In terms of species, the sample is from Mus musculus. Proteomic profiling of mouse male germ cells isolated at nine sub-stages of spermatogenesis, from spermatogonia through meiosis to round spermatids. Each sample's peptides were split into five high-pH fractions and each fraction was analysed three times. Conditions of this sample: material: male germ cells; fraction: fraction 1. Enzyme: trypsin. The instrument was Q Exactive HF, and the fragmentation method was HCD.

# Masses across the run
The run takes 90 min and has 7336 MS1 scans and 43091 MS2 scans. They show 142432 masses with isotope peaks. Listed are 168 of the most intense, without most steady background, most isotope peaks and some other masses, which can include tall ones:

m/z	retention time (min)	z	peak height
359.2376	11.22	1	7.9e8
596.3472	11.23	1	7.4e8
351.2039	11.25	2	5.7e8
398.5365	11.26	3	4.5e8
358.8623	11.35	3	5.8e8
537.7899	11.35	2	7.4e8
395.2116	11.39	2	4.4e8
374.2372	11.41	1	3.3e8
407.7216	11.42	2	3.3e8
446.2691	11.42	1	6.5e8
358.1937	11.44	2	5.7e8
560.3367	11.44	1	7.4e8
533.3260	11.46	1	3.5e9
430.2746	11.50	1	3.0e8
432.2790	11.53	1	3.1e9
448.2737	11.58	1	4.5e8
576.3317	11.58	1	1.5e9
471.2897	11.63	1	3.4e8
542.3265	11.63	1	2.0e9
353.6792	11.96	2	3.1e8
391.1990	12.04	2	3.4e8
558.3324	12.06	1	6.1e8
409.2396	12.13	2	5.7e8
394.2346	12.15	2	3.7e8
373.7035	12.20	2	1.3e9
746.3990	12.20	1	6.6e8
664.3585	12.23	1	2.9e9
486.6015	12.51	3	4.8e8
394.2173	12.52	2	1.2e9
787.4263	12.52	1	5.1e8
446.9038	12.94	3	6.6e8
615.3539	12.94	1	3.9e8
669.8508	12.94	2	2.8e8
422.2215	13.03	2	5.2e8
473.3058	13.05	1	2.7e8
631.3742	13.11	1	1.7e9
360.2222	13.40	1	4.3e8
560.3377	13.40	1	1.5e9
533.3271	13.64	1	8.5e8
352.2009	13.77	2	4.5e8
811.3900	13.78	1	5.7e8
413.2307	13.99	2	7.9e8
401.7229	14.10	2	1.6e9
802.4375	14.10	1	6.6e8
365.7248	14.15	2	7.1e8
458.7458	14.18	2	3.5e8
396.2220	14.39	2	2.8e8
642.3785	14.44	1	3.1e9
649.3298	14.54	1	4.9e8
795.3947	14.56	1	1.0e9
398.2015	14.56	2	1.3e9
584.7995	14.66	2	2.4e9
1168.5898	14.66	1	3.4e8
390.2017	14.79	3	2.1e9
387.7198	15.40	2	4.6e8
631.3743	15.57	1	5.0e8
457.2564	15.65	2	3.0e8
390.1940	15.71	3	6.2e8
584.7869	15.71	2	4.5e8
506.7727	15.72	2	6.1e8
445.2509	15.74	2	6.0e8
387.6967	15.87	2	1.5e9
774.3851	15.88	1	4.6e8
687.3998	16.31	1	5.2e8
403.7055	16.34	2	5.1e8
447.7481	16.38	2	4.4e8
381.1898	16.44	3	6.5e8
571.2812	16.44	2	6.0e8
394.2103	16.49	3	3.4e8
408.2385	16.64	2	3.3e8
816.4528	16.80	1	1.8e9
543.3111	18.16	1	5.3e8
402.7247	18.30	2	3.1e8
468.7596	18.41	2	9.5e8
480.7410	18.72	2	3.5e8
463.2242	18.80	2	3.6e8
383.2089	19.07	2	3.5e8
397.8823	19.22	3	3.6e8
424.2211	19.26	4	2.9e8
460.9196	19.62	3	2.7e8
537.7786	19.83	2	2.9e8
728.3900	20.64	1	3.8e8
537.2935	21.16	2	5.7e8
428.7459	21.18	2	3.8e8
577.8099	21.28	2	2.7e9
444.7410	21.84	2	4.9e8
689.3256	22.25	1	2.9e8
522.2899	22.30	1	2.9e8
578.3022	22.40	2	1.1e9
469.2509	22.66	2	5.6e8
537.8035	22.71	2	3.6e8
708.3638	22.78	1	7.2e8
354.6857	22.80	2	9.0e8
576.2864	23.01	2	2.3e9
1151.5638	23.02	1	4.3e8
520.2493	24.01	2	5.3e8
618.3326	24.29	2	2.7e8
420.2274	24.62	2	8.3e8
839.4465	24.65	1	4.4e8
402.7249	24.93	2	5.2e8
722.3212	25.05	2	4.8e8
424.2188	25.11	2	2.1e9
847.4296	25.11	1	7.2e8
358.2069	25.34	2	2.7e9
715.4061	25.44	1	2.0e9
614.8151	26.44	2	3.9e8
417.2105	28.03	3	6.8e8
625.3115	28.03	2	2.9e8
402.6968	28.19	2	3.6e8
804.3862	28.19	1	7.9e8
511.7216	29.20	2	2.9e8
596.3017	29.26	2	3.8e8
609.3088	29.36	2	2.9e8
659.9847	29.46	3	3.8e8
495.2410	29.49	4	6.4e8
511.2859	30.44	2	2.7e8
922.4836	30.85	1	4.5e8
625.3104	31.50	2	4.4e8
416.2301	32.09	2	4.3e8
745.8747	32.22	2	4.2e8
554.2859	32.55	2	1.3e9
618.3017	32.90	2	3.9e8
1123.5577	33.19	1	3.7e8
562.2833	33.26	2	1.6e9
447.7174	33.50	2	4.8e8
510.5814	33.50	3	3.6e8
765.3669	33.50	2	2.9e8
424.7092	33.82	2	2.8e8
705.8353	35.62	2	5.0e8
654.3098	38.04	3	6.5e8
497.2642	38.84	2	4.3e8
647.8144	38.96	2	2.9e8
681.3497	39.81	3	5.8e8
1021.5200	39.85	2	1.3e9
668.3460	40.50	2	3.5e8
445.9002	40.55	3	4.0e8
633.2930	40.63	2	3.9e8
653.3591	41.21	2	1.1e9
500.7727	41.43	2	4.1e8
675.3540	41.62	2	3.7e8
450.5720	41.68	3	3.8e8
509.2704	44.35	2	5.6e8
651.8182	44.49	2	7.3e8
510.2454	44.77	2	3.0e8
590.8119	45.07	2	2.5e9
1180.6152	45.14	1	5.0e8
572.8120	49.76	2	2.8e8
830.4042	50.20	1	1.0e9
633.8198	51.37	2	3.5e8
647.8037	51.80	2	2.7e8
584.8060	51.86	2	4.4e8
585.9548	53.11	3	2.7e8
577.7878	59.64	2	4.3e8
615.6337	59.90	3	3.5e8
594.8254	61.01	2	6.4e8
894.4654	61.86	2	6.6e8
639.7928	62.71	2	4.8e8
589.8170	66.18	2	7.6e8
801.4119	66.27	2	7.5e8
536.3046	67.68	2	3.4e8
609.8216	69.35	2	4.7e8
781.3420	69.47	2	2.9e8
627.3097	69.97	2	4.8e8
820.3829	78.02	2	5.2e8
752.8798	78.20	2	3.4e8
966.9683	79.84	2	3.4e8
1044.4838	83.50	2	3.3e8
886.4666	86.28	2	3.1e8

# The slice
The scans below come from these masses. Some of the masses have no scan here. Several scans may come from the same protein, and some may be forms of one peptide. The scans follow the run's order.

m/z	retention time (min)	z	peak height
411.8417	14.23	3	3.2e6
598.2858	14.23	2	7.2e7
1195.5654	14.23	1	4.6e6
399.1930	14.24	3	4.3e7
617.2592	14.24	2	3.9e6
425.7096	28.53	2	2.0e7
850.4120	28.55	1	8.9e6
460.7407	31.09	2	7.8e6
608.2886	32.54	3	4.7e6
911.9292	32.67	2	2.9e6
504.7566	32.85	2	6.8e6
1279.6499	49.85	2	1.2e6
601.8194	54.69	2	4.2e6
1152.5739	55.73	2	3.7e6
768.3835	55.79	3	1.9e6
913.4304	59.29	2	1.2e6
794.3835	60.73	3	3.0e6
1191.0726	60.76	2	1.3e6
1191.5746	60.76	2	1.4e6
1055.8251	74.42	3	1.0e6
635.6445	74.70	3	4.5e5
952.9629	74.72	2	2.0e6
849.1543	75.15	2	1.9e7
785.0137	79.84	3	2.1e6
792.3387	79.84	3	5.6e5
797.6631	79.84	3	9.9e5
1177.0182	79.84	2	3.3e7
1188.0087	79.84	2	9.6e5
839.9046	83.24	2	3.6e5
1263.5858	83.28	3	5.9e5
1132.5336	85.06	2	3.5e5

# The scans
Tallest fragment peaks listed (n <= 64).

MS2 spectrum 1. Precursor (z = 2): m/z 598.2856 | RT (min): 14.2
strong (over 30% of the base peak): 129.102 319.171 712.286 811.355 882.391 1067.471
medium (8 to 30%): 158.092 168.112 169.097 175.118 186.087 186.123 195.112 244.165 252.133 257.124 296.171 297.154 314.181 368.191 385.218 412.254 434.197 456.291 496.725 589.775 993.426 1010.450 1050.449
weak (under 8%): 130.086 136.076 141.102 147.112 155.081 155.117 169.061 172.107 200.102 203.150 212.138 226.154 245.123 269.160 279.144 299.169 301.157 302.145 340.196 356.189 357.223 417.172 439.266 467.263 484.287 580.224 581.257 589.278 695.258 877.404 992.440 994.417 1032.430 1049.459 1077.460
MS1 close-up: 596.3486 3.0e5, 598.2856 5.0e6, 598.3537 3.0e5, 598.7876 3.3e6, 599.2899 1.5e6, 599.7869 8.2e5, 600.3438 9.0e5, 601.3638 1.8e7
Annotated peaks: 136.076: imm(Y); 158.092: y1-17; 168.112: b2-18; 169.097: b2-17; 172.107: internal-QA-28; 175.118: y1; 186.087: internal-GQ; 186.123: b2; 200.102: internal-QA; 245.123: y2-17; 257.124: internal-GQA; 296.171: b3-18; 297.154: b3-17; 299.169: internal-QAV; 301.157: y3-18; 302.145: y3-17; 314.181: b3; 319.171: y3; 356.189: internal-GQAV; 357.223: a4; 368.191: b4-17; 385.218: b4; 417.172: y4-17; 434.197: y4; 456.291: a5; 467.263: b5-17; 484.287: b5; 496.725: y9-18(2+); 589.278: p-18(2+); 589.775: p-17(2+); 695.258: y6-17; 712.286: y6; 811.355: y7; 877.404: b8; 882.391: y8; 992.440: y9-18; 993.426: y9-17; 1010.450: y9; 1049.459: y10-18; 1050.449: y10-17; 1067.471: y10
Possible sequences:
1. KGQAVDYDGSR | confident
Protein: Protein disulfide-isomerase A4 (Pdia4, P08003)

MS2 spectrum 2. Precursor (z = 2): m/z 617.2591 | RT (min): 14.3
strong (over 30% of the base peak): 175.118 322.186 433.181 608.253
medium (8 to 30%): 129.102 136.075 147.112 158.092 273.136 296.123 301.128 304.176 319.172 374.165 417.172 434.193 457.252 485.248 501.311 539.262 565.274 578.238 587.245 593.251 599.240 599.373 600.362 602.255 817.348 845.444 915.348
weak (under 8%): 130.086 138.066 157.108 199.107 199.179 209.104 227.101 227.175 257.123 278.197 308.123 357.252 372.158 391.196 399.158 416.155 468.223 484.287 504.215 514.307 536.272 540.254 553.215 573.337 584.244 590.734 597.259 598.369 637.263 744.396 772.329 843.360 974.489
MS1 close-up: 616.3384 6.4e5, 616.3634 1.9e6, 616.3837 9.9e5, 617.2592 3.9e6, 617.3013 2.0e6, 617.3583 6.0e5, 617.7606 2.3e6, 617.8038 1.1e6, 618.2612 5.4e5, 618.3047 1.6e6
Against scan 1, the neutral mass is about 37.95 Da heavier. Recurring here: scan 1's b5, y1, y3 and y4. Moved by the same mass: that scan's b8 to 915.348.
Annotated peaks: 136.075: imm(Y); 157.108: y1-18; 158.092: y1-17; 175.118: y1; 257.123: internal-GQA; 319.172: y3; 416.155: y7-18(2+); 417.172: y4-17; 434.193: y4; 484.287: b5; 553.215: y10(2+); 597.259: y5; 608.253: p-18(2+); 637.263: b6; 915.348: b8
Possible sequences:
1. KGQAVDYDGSR with a calcium ion in place of two protons (+37.947 Da); the site is not settled | fairly confident
Protein: Protein disulfide-isomerase A4 (Pdia4, P08003)

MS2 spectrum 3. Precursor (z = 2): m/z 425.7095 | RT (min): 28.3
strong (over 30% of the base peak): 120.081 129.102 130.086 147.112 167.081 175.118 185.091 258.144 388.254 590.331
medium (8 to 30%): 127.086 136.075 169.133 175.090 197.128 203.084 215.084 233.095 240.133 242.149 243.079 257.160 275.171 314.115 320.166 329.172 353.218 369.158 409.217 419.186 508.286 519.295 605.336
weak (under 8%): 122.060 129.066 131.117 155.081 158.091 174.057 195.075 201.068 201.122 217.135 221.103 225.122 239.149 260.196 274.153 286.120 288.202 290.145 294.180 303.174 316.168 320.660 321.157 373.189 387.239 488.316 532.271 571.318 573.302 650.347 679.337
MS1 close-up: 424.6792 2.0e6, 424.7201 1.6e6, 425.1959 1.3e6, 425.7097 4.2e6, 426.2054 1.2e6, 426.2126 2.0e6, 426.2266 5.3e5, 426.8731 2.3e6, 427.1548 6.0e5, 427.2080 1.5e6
Annotated peaks: 129.102: y1-18; 130.086: y1-17; 147.112: y1; 233.095: a2; 243.079: b2-18; 257.160: y2-18; 258.144: y2-17; 275.171: y2; 314.115: b3-18; 316.168: internal-AML; 373.189: internal-MLQ; 388.254: y3; 519.295: y4; 573.302: y5-17; 590.331: y5
Possible sequences:
1. EMAMLQK | confident
Protein: Synaptonemal complex protein 3 (Sycp3, P70281)

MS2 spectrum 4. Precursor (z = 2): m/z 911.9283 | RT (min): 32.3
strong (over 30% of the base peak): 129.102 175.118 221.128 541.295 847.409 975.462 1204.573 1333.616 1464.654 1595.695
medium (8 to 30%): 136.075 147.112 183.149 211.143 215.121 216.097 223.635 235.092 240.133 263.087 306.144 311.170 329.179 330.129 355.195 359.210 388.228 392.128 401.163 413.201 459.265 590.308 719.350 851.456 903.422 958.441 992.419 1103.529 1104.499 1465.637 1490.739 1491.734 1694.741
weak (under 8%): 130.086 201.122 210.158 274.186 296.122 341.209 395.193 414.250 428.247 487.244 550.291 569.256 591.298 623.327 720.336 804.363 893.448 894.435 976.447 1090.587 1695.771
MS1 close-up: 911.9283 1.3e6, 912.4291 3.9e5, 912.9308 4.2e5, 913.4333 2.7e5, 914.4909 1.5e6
Annotated peaks: 175.118: y1; 210.158: b2-18; 211.143: b2-17; 235.092: internal-MM-28; 263.087: internal-MM; 274.186: y2; 359.210: b3; 388.228: y3; 392.128: internal-MME; 459.265: y4; 590.308: y5; 719.350: y6; 720.336: b6; 847.409: y7; 903.422: p-17(2+); 958.441: b8-18; 975.462: y8; 976.447: b8; 1103.529: y9; 1104.499: b9; 1204.573: y10; 1333.616: y11; 1464.654: y12; 1595.695: y13; 1694.741: y14
Possible sequences:
1. KVMMETQQQEMANVR | confident
Protein: Synaptonemal complex protein 3 (Sycp3, P70281)

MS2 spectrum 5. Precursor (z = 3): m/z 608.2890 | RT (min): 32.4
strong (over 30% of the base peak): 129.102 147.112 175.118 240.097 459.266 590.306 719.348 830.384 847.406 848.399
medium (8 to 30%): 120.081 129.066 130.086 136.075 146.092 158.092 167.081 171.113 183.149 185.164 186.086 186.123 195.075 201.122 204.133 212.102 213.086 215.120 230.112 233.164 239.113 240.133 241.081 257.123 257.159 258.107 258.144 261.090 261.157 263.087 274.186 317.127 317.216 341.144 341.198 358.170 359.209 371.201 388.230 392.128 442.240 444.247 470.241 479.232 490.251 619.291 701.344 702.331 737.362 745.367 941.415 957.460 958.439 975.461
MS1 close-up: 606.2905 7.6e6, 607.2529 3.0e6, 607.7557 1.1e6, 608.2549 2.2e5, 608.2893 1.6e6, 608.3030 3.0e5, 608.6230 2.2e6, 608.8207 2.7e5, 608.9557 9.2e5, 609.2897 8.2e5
Same neutral mass as scan 4, at another charge and at about the same time. Recurring here: scan 4's y1, y2, y3, y4, y5, y6, y7 and y8.
Annotated peaks: 158.092: y1-17; 175.118: y1; 186.086: internal-AN; 212.102: internal-TQ-18; 230.112: internal-TQ; 240.097: internal-QE-18; 257.123: internal-QQ; 257.159: y2-17; 258.107: internal-QE; 261.090: internal-ME; 263.087: internal-MM; 274.186: y2; 317.127: internal-MAN; 341.198: b3-18; 358.170: internal-TQQ; 359.209: b3; 371.201: y3-17; 388.230: y3; 392.128: internal-MME; 442.240: y4-17; 459.266: y4; 479.232: y8-18(2+); 490.251: b4; 590.306: y5; 619.291: b5; 701.344: y6-18; 702.331: b6-18; 719.348: y6; 830.384: b7-18; 847.406: y7; 848.399: b7; 957.460: y8-18; 958.439: b8-18; 975.461: y8
Possible sequences:
1. KVMMETQQQEMANVR | confident
Protein: Synaptonemal complex protein 3 (Sycp3, P70281)

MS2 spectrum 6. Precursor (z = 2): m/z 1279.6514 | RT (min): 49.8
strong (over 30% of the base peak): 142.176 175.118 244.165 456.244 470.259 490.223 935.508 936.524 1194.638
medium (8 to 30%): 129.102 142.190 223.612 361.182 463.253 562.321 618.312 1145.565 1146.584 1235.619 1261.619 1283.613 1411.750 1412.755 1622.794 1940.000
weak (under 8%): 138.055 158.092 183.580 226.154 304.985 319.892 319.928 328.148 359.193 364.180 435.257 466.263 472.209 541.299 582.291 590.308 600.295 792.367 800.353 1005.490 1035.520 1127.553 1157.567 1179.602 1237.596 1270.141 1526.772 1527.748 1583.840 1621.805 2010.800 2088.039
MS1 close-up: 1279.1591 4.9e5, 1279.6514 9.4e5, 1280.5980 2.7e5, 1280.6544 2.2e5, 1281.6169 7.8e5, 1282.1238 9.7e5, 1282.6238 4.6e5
Annotated peaks: 129.102: y1-18; 226.154: y2-18; 244.165: y2; 466.263: internal-PPSLA; 470.259: y4; 541.299: y5; 590.308: a6; 600.295: b6-18; 618.312: b6; 935.508: y9; 1035.520: b20-17(2+); 1127.553: b11-18; 1145.565: b11; 1270.141: p-17(2+); 1411.750: y13; 1412.755: y13+i; 1526.772: y14; 1621.805: b15
Possible sequences:
1. KADTTTPTTIDPIHEPPSLAPEPK isolated at M+2 | fairly confident
Protein: Bromodomain-containing protein 4 (Brd4, Q9ESU6)

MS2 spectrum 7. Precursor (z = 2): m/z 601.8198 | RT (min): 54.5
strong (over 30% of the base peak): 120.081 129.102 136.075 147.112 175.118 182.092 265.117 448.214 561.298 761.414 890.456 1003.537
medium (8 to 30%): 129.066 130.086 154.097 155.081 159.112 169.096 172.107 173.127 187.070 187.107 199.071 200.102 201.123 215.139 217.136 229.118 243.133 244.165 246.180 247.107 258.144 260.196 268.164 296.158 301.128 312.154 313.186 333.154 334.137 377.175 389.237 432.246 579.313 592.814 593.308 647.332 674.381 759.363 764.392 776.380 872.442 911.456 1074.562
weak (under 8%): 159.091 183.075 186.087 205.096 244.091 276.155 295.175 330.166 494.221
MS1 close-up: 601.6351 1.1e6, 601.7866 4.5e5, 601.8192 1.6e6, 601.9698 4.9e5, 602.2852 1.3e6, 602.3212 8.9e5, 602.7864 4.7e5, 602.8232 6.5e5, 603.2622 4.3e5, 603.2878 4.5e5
Annotated peaks: 172.107: a2; 175.118: y1; 182.092: b2-18; 183.075: b2-17; 200.102: b2; 295.175: b3-18; 296.158: b3-17; 312.154: internal-LES-18; 313.186: b3; 330.166: internal-LES; 377.175: y3; 448.214: y4; 561.298: y5; 592.814: p-18(2+); 593.308: p-17(2+); 674.381: y6; 761.414: y7; 872.442: y8-18; 890.456: y8; 1003.537: y9
Possible sequences:
1. QALESILASDR | confident
Protein: Rab3 GTPase-activating protein non-catalytic subunit (Rab3gap2, Q8BMG7)
Apparently also in the isolation window: EYFGQFGEVK (2+, m/z 602.28): 147.112: y1; 246.180: y2; 432.246: y4; 579.313: y5; 764.392: y7; 911.456: y8

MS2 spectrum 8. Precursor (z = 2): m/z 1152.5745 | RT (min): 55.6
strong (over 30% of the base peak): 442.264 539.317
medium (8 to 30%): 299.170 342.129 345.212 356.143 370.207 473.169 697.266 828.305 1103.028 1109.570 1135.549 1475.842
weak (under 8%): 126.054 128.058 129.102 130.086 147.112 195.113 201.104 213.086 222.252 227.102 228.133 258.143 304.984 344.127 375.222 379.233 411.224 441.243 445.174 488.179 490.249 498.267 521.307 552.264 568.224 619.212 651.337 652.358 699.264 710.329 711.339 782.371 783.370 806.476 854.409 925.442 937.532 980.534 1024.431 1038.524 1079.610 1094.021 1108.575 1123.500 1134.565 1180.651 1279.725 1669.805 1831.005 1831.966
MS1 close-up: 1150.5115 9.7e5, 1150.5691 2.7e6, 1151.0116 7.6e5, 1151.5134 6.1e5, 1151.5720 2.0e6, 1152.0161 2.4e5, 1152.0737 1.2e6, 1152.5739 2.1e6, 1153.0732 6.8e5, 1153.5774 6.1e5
Annotated peaks: 129.102: y1-18; 130.086: y1-17; 147.112: y1; 195.113: internal-PP; 201.104: a2; 213.086: internal-PD; 227.102: internal-EP; 342.129: internal-PDE; 344.127: b3; 345.212: y3; 356.143: internal-EPE; 442.264: y4; 445.174: a4; 473.169: b4; 521.307: y5-18; 539.317: y5; 552.264: internal-PEEPV; 568.224: internal-PDEPE; 651.337: internal-PEEPVV; 697.266: internal-PDEPEE; 699.264: b6; 806.476: y8; 828.305: b7; 980.534: y10; 1024.431: b9; 1079.610: y11; 1123.500: b10; 1180.651: y12; 1279.725: y13; 1475.842: y15
Possible sequences:
1. MPDEPEEPVVTVSSPAVPPPTK isolated at M+1 | confident
Protein: Bromodomain-containing protein 4 (Brd4, Q9ESU6)

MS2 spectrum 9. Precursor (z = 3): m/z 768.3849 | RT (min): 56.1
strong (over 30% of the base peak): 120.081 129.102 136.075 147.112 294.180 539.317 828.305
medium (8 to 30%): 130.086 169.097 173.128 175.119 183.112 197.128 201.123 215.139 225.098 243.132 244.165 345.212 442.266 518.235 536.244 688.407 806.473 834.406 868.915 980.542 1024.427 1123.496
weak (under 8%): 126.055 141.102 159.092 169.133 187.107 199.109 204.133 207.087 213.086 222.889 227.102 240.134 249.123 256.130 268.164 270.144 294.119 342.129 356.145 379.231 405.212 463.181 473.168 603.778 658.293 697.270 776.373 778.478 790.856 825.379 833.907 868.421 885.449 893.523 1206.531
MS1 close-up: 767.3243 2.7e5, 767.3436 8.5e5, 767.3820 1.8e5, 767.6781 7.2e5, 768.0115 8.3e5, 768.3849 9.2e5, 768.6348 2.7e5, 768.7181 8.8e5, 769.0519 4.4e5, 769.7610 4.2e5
Annotated peaks: 129.102: y1-18; 130.086: y1-17; 147.112: y1; 256.130: internal-SPA; 268.164: internal-PAV; 294.180: internal-VPP; 342.129: internal-PDE; 345.212: y3; 356.145: internal-EPE; 442.266: y4; 473.168: b4; 539.317: y5; 697.270: internal-PDEPEE; 806.473: y8; 828.305: b7; 980.542: y10; 1024.427: b9; 1123.496: b10; 1206.531: b11-18
Possible sequences:
1. MPDEPEEPVVTVSSPAVPPPTK | confident
Protein: Bromodomain-containing protein 4 (Brd4, Q9ESU6)

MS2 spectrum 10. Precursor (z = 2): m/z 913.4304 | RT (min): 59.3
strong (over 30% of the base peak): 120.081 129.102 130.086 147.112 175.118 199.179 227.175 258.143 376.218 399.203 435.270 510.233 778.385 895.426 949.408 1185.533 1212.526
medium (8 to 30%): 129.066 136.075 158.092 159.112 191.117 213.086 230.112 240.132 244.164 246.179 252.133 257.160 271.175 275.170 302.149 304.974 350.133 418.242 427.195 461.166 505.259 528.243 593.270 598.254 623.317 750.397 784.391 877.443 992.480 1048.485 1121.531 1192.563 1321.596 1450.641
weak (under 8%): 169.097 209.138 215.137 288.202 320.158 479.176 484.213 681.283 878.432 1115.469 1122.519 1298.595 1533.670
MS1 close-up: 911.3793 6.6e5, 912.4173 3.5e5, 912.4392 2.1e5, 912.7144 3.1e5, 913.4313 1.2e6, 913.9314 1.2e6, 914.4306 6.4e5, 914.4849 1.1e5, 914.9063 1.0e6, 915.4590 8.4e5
Annotated peaks: 120.081: imm(F); 129.102: y1-18; 130.086: y1-17; 147.112: y1; 169.097: internal-PA; 215.137: internal-TI; 230.112: internal-TQ; 252.133: a3; 257.160: y2-18; 258.143: y2-17; 275.170: y2; 302.149: internal-AFT-18; 320.158: internal-AFT; 376.218: y3; 399.203: a4; 427.195: b4; 505.259: y4; 510.233: b5-18; 528.243: b5; 593.270: y10(2+); 623.317: b6-18; 778.385: b7; 949.408: y8; 992.480: b9; 1048.485: y9; 1121.531: b10; 1185.533: y10; 1192.563: b11; 1321.596: b12; 1450.641: b13; 1533.670: b14-18
Possible sequences:
1. [-17.0265]-QPAFTIHVDEAEETQK | confident
Protein: Cyclin-A2 (Ccna2, P51943)

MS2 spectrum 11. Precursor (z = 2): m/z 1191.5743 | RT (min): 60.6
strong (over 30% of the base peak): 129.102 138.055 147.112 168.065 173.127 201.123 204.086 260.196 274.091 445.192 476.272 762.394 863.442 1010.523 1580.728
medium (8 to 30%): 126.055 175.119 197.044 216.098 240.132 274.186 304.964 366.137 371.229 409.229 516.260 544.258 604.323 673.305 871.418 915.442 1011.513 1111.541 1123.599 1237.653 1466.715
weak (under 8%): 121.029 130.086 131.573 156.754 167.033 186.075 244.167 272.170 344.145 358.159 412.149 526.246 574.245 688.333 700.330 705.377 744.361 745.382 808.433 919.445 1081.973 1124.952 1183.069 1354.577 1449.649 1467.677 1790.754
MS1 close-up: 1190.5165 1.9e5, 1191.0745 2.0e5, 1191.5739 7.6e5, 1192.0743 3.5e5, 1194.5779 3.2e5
Annotated peaks: 129.102: y1-18; 130.086: y1-17; 147.112: y1; 173.127: a2; 201.123: b2; 216.098: internal-QS; 260.196: y2; 344.145: internal-EDV; 358.159: internal-LED; 371.229: y3-18; 445.192: b4; 476.272: y4; 526.246: b5-18; 544.258: b5; 604.323: y5; 673.305: b6; 705.377: y6; 745.382: y7-17; 762.394: y7; 863.442: y8; 915.442: b8; 919.445: y16(2+); 1010.523: y9; 1123.599: y10; 1237.653: y11; 1466.715: y13; 1580.728: y14
Possible sequences:
1. SLEDVEKNNDNLFTGTQSELK isolated at M+1 | confident
Protein: Synaptonemal complex protein 3 (Sycp3, P70281)

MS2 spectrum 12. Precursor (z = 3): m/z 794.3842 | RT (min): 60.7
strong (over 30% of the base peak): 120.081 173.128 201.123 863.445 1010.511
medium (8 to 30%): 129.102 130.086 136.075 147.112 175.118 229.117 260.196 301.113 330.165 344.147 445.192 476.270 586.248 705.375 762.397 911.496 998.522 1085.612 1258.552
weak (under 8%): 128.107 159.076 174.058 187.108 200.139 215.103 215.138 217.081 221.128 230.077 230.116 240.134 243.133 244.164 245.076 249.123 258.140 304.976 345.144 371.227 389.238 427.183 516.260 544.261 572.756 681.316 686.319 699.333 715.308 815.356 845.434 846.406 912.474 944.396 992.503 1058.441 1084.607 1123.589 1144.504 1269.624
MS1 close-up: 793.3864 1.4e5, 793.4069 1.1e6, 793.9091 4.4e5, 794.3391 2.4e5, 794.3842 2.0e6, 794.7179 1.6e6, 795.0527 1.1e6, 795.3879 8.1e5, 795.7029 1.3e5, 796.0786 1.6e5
Annotated peaks: 120.081: imm(F); 129.102: y1-18; 130.086: y1-17; 147.112: y1; 159.076: internal-TG; 173.128: a2; 187.108: internal-DV-28; 201.123: b2; 215.103: internal-DV; 215.138: internal-LE-28; 217.081: internal-SE; 221.128: internal-FT-28; 229.117: internal-VE; 230.077: internal-ND; 243.133: internal-LE; 245.076: internal-ED; 249.123: internal-FT; 260.196: y2; 330.165: b3; 344.147: internal-EDV; 371.227: y3-18; 389.238: y3; 427.183: b4-18; 445.192: b4; 476.270: y4; 544.261: b5; 572.756: b10(2+); 686.319: b12(2+); 705.375: y6; 762.397: y7; 845.434: y8-18; 863.445: y8; 992.503: y9-18; 1010.511: y9; 1123.589: y10; 1144.504: b10; 1258.552: b11
Possible sequences:
1. SLEDVEKNNDNLFTGTQSELK | confident
Protein: Synaptonemal complex protein 3 (Sycp3, P70281)

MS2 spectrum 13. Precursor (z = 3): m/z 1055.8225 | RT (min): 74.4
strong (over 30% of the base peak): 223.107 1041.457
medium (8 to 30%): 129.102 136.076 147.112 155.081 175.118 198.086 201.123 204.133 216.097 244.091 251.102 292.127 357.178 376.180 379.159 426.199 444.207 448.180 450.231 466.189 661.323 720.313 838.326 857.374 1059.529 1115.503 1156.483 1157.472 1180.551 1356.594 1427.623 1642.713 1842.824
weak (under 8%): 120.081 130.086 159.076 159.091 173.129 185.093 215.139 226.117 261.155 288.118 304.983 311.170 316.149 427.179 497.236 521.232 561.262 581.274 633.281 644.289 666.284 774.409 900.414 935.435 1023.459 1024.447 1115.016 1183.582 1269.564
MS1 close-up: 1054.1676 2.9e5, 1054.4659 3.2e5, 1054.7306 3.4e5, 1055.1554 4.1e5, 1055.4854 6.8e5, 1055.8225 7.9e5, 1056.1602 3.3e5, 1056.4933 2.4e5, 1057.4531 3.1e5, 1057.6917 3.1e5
Annotated peaks: 129.102: y1-18; 130.086: y1-17; 136.076: imm(Y); 147.112: y1; 159.076: internal-SA; 173.129: internal-SL-28; 185.093: internal-PS; 198.086: internal-QS-18; 201.123: internal-SL; 204.133: y2; 216.097: internal-QS; 223.107: a2; 244.091: internal-DQ; 251.102: b2; 288.118: internal-SAE; 292.127: internal-YQ; 316.149: internal-SLD; 376.180: y4; 379.159: b3; 444.207: internal-QSLD; 448.180: b4-18; 466.189: b4; 521.232: y10(2+); 561.262: b5-18; 633.281: y6; 666.284: internal-PSHSQE; 720.313: y7; 857.374: y8; 935.435: b8; 1041.457: y10; 1115.016: y22(2+); 1156.483: y11; 1269.564: y12; 1356.594: y13; 1427.623: y14; 1642.713: y16; 1842.824: y18
Possible sequences:
1. SYQSLDQLSAEVSLSQASLDPSHSQEGDGK isolated at M+2 | confident
Protein: RUN domain-containing protein 3B (Rundc3b, Q6PDC0)

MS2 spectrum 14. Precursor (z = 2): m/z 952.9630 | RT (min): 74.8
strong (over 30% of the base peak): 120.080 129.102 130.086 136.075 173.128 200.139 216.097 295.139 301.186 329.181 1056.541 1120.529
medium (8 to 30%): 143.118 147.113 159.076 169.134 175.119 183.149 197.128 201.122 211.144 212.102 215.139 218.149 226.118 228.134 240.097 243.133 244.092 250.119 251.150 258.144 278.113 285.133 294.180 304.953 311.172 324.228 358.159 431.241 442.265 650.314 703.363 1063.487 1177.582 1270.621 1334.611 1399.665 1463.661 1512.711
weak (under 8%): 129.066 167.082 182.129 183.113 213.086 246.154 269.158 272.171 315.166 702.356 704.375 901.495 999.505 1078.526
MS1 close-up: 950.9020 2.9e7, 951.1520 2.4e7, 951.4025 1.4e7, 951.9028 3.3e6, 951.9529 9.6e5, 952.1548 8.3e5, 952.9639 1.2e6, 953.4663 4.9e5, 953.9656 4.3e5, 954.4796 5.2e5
Annotated peaks: 129.102: y1-18; 130.086: y1-17; 147.113: y1; 159.076: b2; 216.097: b3; 244.092: internal-GGE; 258.144: y2-18; 301.186: a4; 311.172: b4-18; 329.181: b4; 358.159: internal-IED; 442.265: b5; 650.314: y5; 999.505: y9-64; 1120.529: y10; 1270.621: y12-64; 1334.611: y12; 1399.665: y13-64; 1463.661: y13
Possible sequences:
1. SAGIIEDVGGEVQNM[+15.9949]LEK | fairly confident
Protein: Synaptonemal complex protein 3 (Sycp3, P70281)

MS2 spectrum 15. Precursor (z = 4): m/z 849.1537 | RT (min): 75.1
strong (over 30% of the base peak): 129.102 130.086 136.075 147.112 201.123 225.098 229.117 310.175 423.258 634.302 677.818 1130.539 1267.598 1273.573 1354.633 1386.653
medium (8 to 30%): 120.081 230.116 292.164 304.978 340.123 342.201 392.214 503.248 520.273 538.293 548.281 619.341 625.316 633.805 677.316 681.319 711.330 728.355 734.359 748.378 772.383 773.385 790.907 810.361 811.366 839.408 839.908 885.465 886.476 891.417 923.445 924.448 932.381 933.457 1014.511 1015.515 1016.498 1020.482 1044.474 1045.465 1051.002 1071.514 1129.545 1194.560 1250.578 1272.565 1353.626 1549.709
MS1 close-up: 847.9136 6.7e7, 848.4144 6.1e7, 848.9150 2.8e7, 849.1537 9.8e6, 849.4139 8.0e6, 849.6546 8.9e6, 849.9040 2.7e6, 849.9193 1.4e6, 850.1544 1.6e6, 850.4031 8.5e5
Annotated peaks: 129.102: y1-18; 130.086: y1-17; 136.075: imm(Y); 147.112: y1; 201.123: y2-17; 310.175: y6(2+); 392.214: y4; 503.248: y5-17; 520.273: y5; 619.341: y6; 711.330: b6-17; 728.355: b6; 748.378: y7; 891.417: b7; 933.457: y9; 1194.560: y12; 1250.578: b22-17(2+)
Possible sequences:
1. KDIENQYETQITQIEHEVSSSGQEVQSSAK isolated at M+1 | fairly confident
Protein: Keratin, type I cytoskeletal 9 (KRT9, P35527, Homo sapiens) (or a close relative), a common contaminant

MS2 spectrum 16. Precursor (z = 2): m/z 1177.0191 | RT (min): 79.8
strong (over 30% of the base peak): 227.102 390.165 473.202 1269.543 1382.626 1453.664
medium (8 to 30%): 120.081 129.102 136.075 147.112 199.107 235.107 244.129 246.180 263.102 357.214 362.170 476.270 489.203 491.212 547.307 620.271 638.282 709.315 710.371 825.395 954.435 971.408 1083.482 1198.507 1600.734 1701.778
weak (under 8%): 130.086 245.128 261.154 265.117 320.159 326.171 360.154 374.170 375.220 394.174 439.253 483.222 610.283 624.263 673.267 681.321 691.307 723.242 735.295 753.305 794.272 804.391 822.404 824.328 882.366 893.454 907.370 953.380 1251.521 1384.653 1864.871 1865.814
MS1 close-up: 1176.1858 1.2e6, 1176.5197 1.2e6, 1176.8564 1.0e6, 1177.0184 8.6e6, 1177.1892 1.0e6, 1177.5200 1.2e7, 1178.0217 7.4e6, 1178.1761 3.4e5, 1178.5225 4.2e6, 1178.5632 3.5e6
Annotated peaks: 120.081: imm(F); 129.102: y1-18; 130.086: y1-17; 136.075: imm(Y); 147.112: y1; 199.107: internal-PE-28; 227.102: internal-PE; 235.107: a2; 245.128: internal-FP; 246.180: y2; 263.102: b2; 265.117: internal-YT; 320.159: internal-TFA; 357.214: y3-18; 360.154: b3; 374.170: internal-FPE; 375.220: y3; 390.165: internal-PEY; 476.270: y4; 483.222: internal-YTFA; 491.212: internal-PEYT; 547.307: y5; 638.282: internal-PEYTF; 709.315: internal-PEYTFA; 710.371: y6; 735.295: b6-18; 753.305: b6; 825.395: y7; 882.366: b7-18; 954.435: y8; 971.408: b8; 1083.482: y9; 1198.507: y10; 1251.521: y11-18; 1269.543: y11; 1382.626: y12; 1453.664: y13; 1600.734: y14; 1701.778: y15
Possible sequences:
1. DFPEYTFAIADEEDYATEVK | confident
Protein: Protein disulfide-isomerase A4 (Pdia4, P08003)

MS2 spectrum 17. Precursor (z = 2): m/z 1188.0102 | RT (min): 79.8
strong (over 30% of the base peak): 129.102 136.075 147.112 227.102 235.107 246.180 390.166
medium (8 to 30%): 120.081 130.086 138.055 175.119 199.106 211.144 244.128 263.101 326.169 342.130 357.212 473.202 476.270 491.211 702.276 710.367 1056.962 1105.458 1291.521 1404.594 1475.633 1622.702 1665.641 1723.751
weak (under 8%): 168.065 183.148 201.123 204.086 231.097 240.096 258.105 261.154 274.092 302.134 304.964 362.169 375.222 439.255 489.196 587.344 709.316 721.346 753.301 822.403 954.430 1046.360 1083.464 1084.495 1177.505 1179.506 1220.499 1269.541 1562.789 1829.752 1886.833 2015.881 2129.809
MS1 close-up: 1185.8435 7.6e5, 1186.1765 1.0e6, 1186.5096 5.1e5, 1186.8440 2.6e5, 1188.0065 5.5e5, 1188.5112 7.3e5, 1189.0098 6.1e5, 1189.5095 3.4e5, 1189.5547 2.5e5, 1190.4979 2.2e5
Compared with scan 16, this peptide measures about 21.98 Da heavier. Shared peaks include that scan's b2, b6, y1, y2, y3, y4, y6 and y8. Moved by the same mass: scan 16's y9 to 1105.458, y10 to 1220.499, y11 to 1291.521, y12 to 1404.594, y13 to 1475.633.
Annotated peaks: 120.081: imm(F); 129.102: y1-18; 130.086: y1-17; 136.075: imm(Y); 147.112: y1; 199.106: internal-PE-28; 227.102: internal-PE; 231.097: internal-TE; 235.107: a2; 246.180: y2; 263.101: b2; 302.134: internal-ATE; 357.212: y3-18; 375.222: y3; 390.166: internal-PEY; 476.270: y4; 489.196: b4; 491.211: internal-PEYT; 709.316: internal-PEYTFA; 710.367: y6; 753.301: b6; 954.430: y8; 1056.962: y18(2+); 1084.495: b9; 1105.458: y9; 1179.506: p-17(2+); 1220.499: y10; 1291.521: y11; 1404.594: y12; 1475.633: y13; 1622.702: y14; 1665.641: b14; 1723.751: y15; 1886.833: y16; 2015.881: y17; 2129.809: b18
Possible sequences:
1. DFPEYTFAIADEEDYATEVK with a sodium ion in place of a proton (+21.982 Da); the site is not settled | fairly confident
Protein: Protein disulfide-isomerase A4 (Pdia4, P08003)

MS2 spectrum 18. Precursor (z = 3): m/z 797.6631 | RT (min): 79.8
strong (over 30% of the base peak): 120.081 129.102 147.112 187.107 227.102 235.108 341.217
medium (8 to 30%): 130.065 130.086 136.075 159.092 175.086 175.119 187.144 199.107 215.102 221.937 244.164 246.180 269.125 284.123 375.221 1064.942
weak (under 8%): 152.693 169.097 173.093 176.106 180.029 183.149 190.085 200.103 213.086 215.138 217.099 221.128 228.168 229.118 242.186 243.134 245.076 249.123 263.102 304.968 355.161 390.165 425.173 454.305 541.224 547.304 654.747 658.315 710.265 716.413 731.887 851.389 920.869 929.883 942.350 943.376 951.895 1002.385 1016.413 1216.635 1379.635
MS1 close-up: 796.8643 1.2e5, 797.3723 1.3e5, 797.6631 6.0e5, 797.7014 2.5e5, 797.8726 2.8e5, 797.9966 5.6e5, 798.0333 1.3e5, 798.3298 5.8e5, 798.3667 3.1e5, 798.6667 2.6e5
Annotated peaks: 120.081: imm(F); 129.102: y1-18; 130.086: y1-17; 136.075: imm(Y); 147.112: y1; 199.107: internal-PE-28; 221.128: internal-TF-28; 227.102: internal-PE; 228.168: y2-18; 229.118: internal-EV; 235.108: a2; 245.076: internal-ED; 246.180: y2; 249.123: internal-TF; 263.102: b2; 375.221: y3; 390.165: internal-PEY; 541.224: internal-EYTF; 547.304: y5; 943.376: y16-17(2+); 951.895: y16(2+); 1016.413: y17(2+); 1064.942: y18(2+)
Possible sequences:
1. DFPEYTFAIADEEDYATEVK and a calcium ion in place of two protons (+37.947 Da), position not fixed by the fragments | tentative
Protein: Protein disulfide-isomerase A4 (Pdia4, P08003), if the peptide is right

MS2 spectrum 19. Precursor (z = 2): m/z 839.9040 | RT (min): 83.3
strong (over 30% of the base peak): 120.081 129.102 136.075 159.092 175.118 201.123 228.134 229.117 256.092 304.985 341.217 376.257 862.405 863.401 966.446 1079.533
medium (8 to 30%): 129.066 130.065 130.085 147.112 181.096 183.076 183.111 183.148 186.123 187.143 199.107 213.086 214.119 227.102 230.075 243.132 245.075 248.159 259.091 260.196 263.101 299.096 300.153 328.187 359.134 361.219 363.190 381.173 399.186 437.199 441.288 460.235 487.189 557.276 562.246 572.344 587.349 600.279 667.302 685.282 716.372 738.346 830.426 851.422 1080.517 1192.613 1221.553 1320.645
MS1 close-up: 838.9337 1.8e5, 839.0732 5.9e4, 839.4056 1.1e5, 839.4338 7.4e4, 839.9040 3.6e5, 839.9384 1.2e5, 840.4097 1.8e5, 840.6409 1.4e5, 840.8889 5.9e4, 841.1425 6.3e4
Annotated peaks: 136.075: imm(Y); 159.092: imm(W); 175.118: y1; 300.153: internal-DLA; 359.134: b3; 487.189: b4; 600.279: b5; 667.302: y5; 738.346: y6; 851.422: y7; 966.446: y8; 1079.533: y9; 1192.613: y10
Possible sequences:
1. N[+0.9840]GWQLIDLAAEYER | confident
Protein: Phosphatidylinositol-3,5-bisphosphate 3-phosphatase MTMR6 (Mtmr6, Q8VE11)

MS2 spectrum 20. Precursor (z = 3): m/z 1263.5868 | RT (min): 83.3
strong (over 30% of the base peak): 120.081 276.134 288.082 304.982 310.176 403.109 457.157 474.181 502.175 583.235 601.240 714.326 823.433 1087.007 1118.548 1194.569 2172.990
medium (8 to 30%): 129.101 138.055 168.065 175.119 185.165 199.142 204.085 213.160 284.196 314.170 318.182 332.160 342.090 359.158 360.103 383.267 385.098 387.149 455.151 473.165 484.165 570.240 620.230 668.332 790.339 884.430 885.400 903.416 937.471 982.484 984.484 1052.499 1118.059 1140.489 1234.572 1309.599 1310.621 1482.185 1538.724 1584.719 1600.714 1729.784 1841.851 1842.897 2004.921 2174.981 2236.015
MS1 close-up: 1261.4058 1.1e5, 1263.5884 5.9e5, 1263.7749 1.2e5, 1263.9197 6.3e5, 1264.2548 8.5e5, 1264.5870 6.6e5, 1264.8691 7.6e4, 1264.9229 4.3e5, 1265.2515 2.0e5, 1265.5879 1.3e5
Annotated peaks: 120.081: imm(F); 129.101: y1-18; 185.165: internal-VI-28; 199.142: internal-VV; 213.160: internal-VI; 276.134: internal-FQ; 284.196: internal-IIG; 288.082: b3; 310.176: y2; 314.170: internal-DVV; 318.182: internal-GLF; 332.160: internal-PAY; 385.098: b4-18; 387.149: internal-GDDV; 403.109: b4; 474.181: a5; 484.165: b5-18; 502.175: b5; 583.235: b6-18; 601.240: b6; 714.326: b7; 823.433: y6; 884.430: b9; 937.471: y7; 1052.499: y8; 1087.007: y18(2+); 1194.569: y10; 1309.599: y11; 1600.714: y13; 1841.851: y15; 2004.921: y16; 2172.990: y18
Possible sequences:
1. DGDDVVIIGLFQGDGDPAYLQYQDAAN[+0.9840]NLREDYK | leaning
2. DGDDVVIIGLFQGDGDPAYLQYQDAANN[+0.9840]LREDYK | doubtful
The site of the modification is ambiguous.
Protein: Protein disulfide-isomerase A4 (Pdia4, P08003)

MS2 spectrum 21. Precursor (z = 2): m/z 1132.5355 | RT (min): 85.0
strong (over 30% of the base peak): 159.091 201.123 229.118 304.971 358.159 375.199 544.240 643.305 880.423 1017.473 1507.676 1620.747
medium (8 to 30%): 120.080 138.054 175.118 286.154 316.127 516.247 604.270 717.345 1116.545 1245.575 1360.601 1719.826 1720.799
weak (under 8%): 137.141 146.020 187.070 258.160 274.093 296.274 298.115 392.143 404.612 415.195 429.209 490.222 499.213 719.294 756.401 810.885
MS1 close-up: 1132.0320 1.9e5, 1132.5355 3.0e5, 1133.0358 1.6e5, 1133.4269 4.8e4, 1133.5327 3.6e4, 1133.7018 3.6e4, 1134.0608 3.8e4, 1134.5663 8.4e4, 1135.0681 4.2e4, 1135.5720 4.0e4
Annotated peaks: 120.080: imm(F); 159.091: imm(W); 175.118: y1; 187.070: internal-DA; 201.123: a2; 229.118: b2; 286.154: y2-18; 298.115: internal-EW-18; 316.127: internal-EW; 358.159: b3; 375.199: y3; 392.143: internal-FDE; 415.195: internal-EWV; 429.209: internal-LEW; 490.222: y4; 516.247: a4; 544.240: b4; 604.270: y5; 643.305: b5; 717.345: y6; 756.401: b6; 810.885: y13(2+); 880.423: y7; 1017.473: y8; 1116.545: y9; 1245.575: y10; 1360.601: y11; 1507.676: y12; 1620.747: y13; 1719.826: y14
Possible sequences:
1. DLEWVIFDEVHYINDAER isolated at M+1 | confident
Protein: Superkiller complex protein 2 (Skic2, Q6NZR5)

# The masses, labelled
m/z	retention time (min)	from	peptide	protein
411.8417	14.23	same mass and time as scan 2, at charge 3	KGQAVDYDGSR, carrying a calcium ion in place of two protons (+37.947 Da) at an undetermined site	Pdia4
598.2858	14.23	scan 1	KGQAVDYDGSR	Pdia4
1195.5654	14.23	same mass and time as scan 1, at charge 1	KGQAVDYDGSR	Pdia4
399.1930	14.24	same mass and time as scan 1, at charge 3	KGQAVDYDGSR	Pdia4
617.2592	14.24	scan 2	KGQAVDYDGSR plus a calcium ion in place of two protons (+37.947 Da), site not determined	Pdia4
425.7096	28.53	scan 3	EMAMLQK	Sycp3
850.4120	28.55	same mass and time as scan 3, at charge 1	EMAMLQK	Sycp3
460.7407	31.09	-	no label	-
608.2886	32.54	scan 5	KVMMETQQQEMANVR	Sycp3
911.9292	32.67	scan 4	KVMMETQQQEMANVR	Sycp3
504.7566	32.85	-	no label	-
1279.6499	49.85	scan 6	KADTTTPTTIDPIHEPPSLAPEPK isolated at M+2	Brd4
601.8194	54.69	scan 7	QALESILASDR	Rab3gap2
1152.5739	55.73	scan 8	MPDEPEEPVVTVSSPAVPPPTK isolated at M+1	Brd4
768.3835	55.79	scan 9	MPDEPEEPVVTVSSPAVPPPTK	Brd4
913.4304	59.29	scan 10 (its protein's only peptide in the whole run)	[-17.0265]-QPAFTIHVDEAEETQK	Ccna2 (rests on one peptide)
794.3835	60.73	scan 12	SLEDVEKNNDNLFTGTQSELK	Sycp3
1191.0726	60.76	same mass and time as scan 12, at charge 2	SLEDVEKNNDNLFTGTQSELK	Sycp3
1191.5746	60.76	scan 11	SLEDVEKNNDNLFTGTQSELK isolated at M+1	Sycp3
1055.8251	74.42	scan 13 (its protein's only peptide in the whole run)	SYQSLDQLSAEVSLSQASLDPSHSQEGDGK isolated at M+2	Rundc3b (rests on one peptide)
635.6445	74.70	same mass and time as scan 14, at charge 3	SAGIIEDVGGEVQNM[+15.9949]LEK	Sycp3
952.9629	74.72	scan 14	SAGIIEDVGGEVQNM[+15.9949]LEK	Sycp3
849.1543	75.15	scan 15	KDIENQYETQITQIEHEVSSSGQEVQSSAK isolated at M+1	KRT9 of Homo sapiens (or a close relative), a contaminant
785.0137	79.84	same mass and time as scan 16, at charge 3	DFPEYTFAIADEEDYATEVK	Pdia4
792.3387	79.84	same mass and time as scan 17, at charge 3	DFPEYTFAIADEEDYATEVK with a sodium ion in place of a proton (+21.982 Da) (unlocalised)	Pdia4
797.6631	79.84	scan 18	DFPEYTFAIADEEDYATEVK, carrying a calcium ion in place of two protons (+37.947 Da) at an undetermined site (only a guess)	Pdia4, if the peptide is right
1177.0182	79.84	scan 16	DFPEYTFAIADEEDYATEVK	Pdia4
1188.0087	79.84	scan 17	DFPEYTFAIADEEDYATEVK and a sodium ion in place of a proton (+21.982 Da), position not fixed by the fragments	Pdia4
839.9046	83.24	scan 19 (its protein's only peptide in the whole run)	N[+0.9840]GWQLIDLAAEYER	Mtmr6 (rests on one peptide)
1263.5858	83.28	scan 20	DGDDVVIIGLFQGDGDPAYLQYQDAAN[+0.9840]NLREDYK (site uncertain)	Pdia4
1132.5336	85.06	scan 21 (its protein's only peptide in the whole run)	DLEWVIFDEVHYINDAER isolated at M+1	Skic2 (rests on one peptide)

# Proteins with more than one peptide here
- Scans 1, 2, 16, 17 and 20: 3 peptides of Protein disulfide-isomerase A4 (Pdia4, P08003). These scans cover residues 138-148, 295-328 and 437-456 of its 638 residues. Scan 18 may belong here too.
- Scans 3, 4, 5, 11, 12 and 14: 4 peptides of Synaptonemal complex protein 3 (Sycp3, P70281). These scans cover residues 77-94, 203-223 and 225-246 of its 254 residues.
- Scans 6, 8 and 9: 2 peptides of Bromodomain-containing protein 4 (Brd4, Q9ESU6). These scans cover residues 292-315 and 458-479 of its 1400 residues.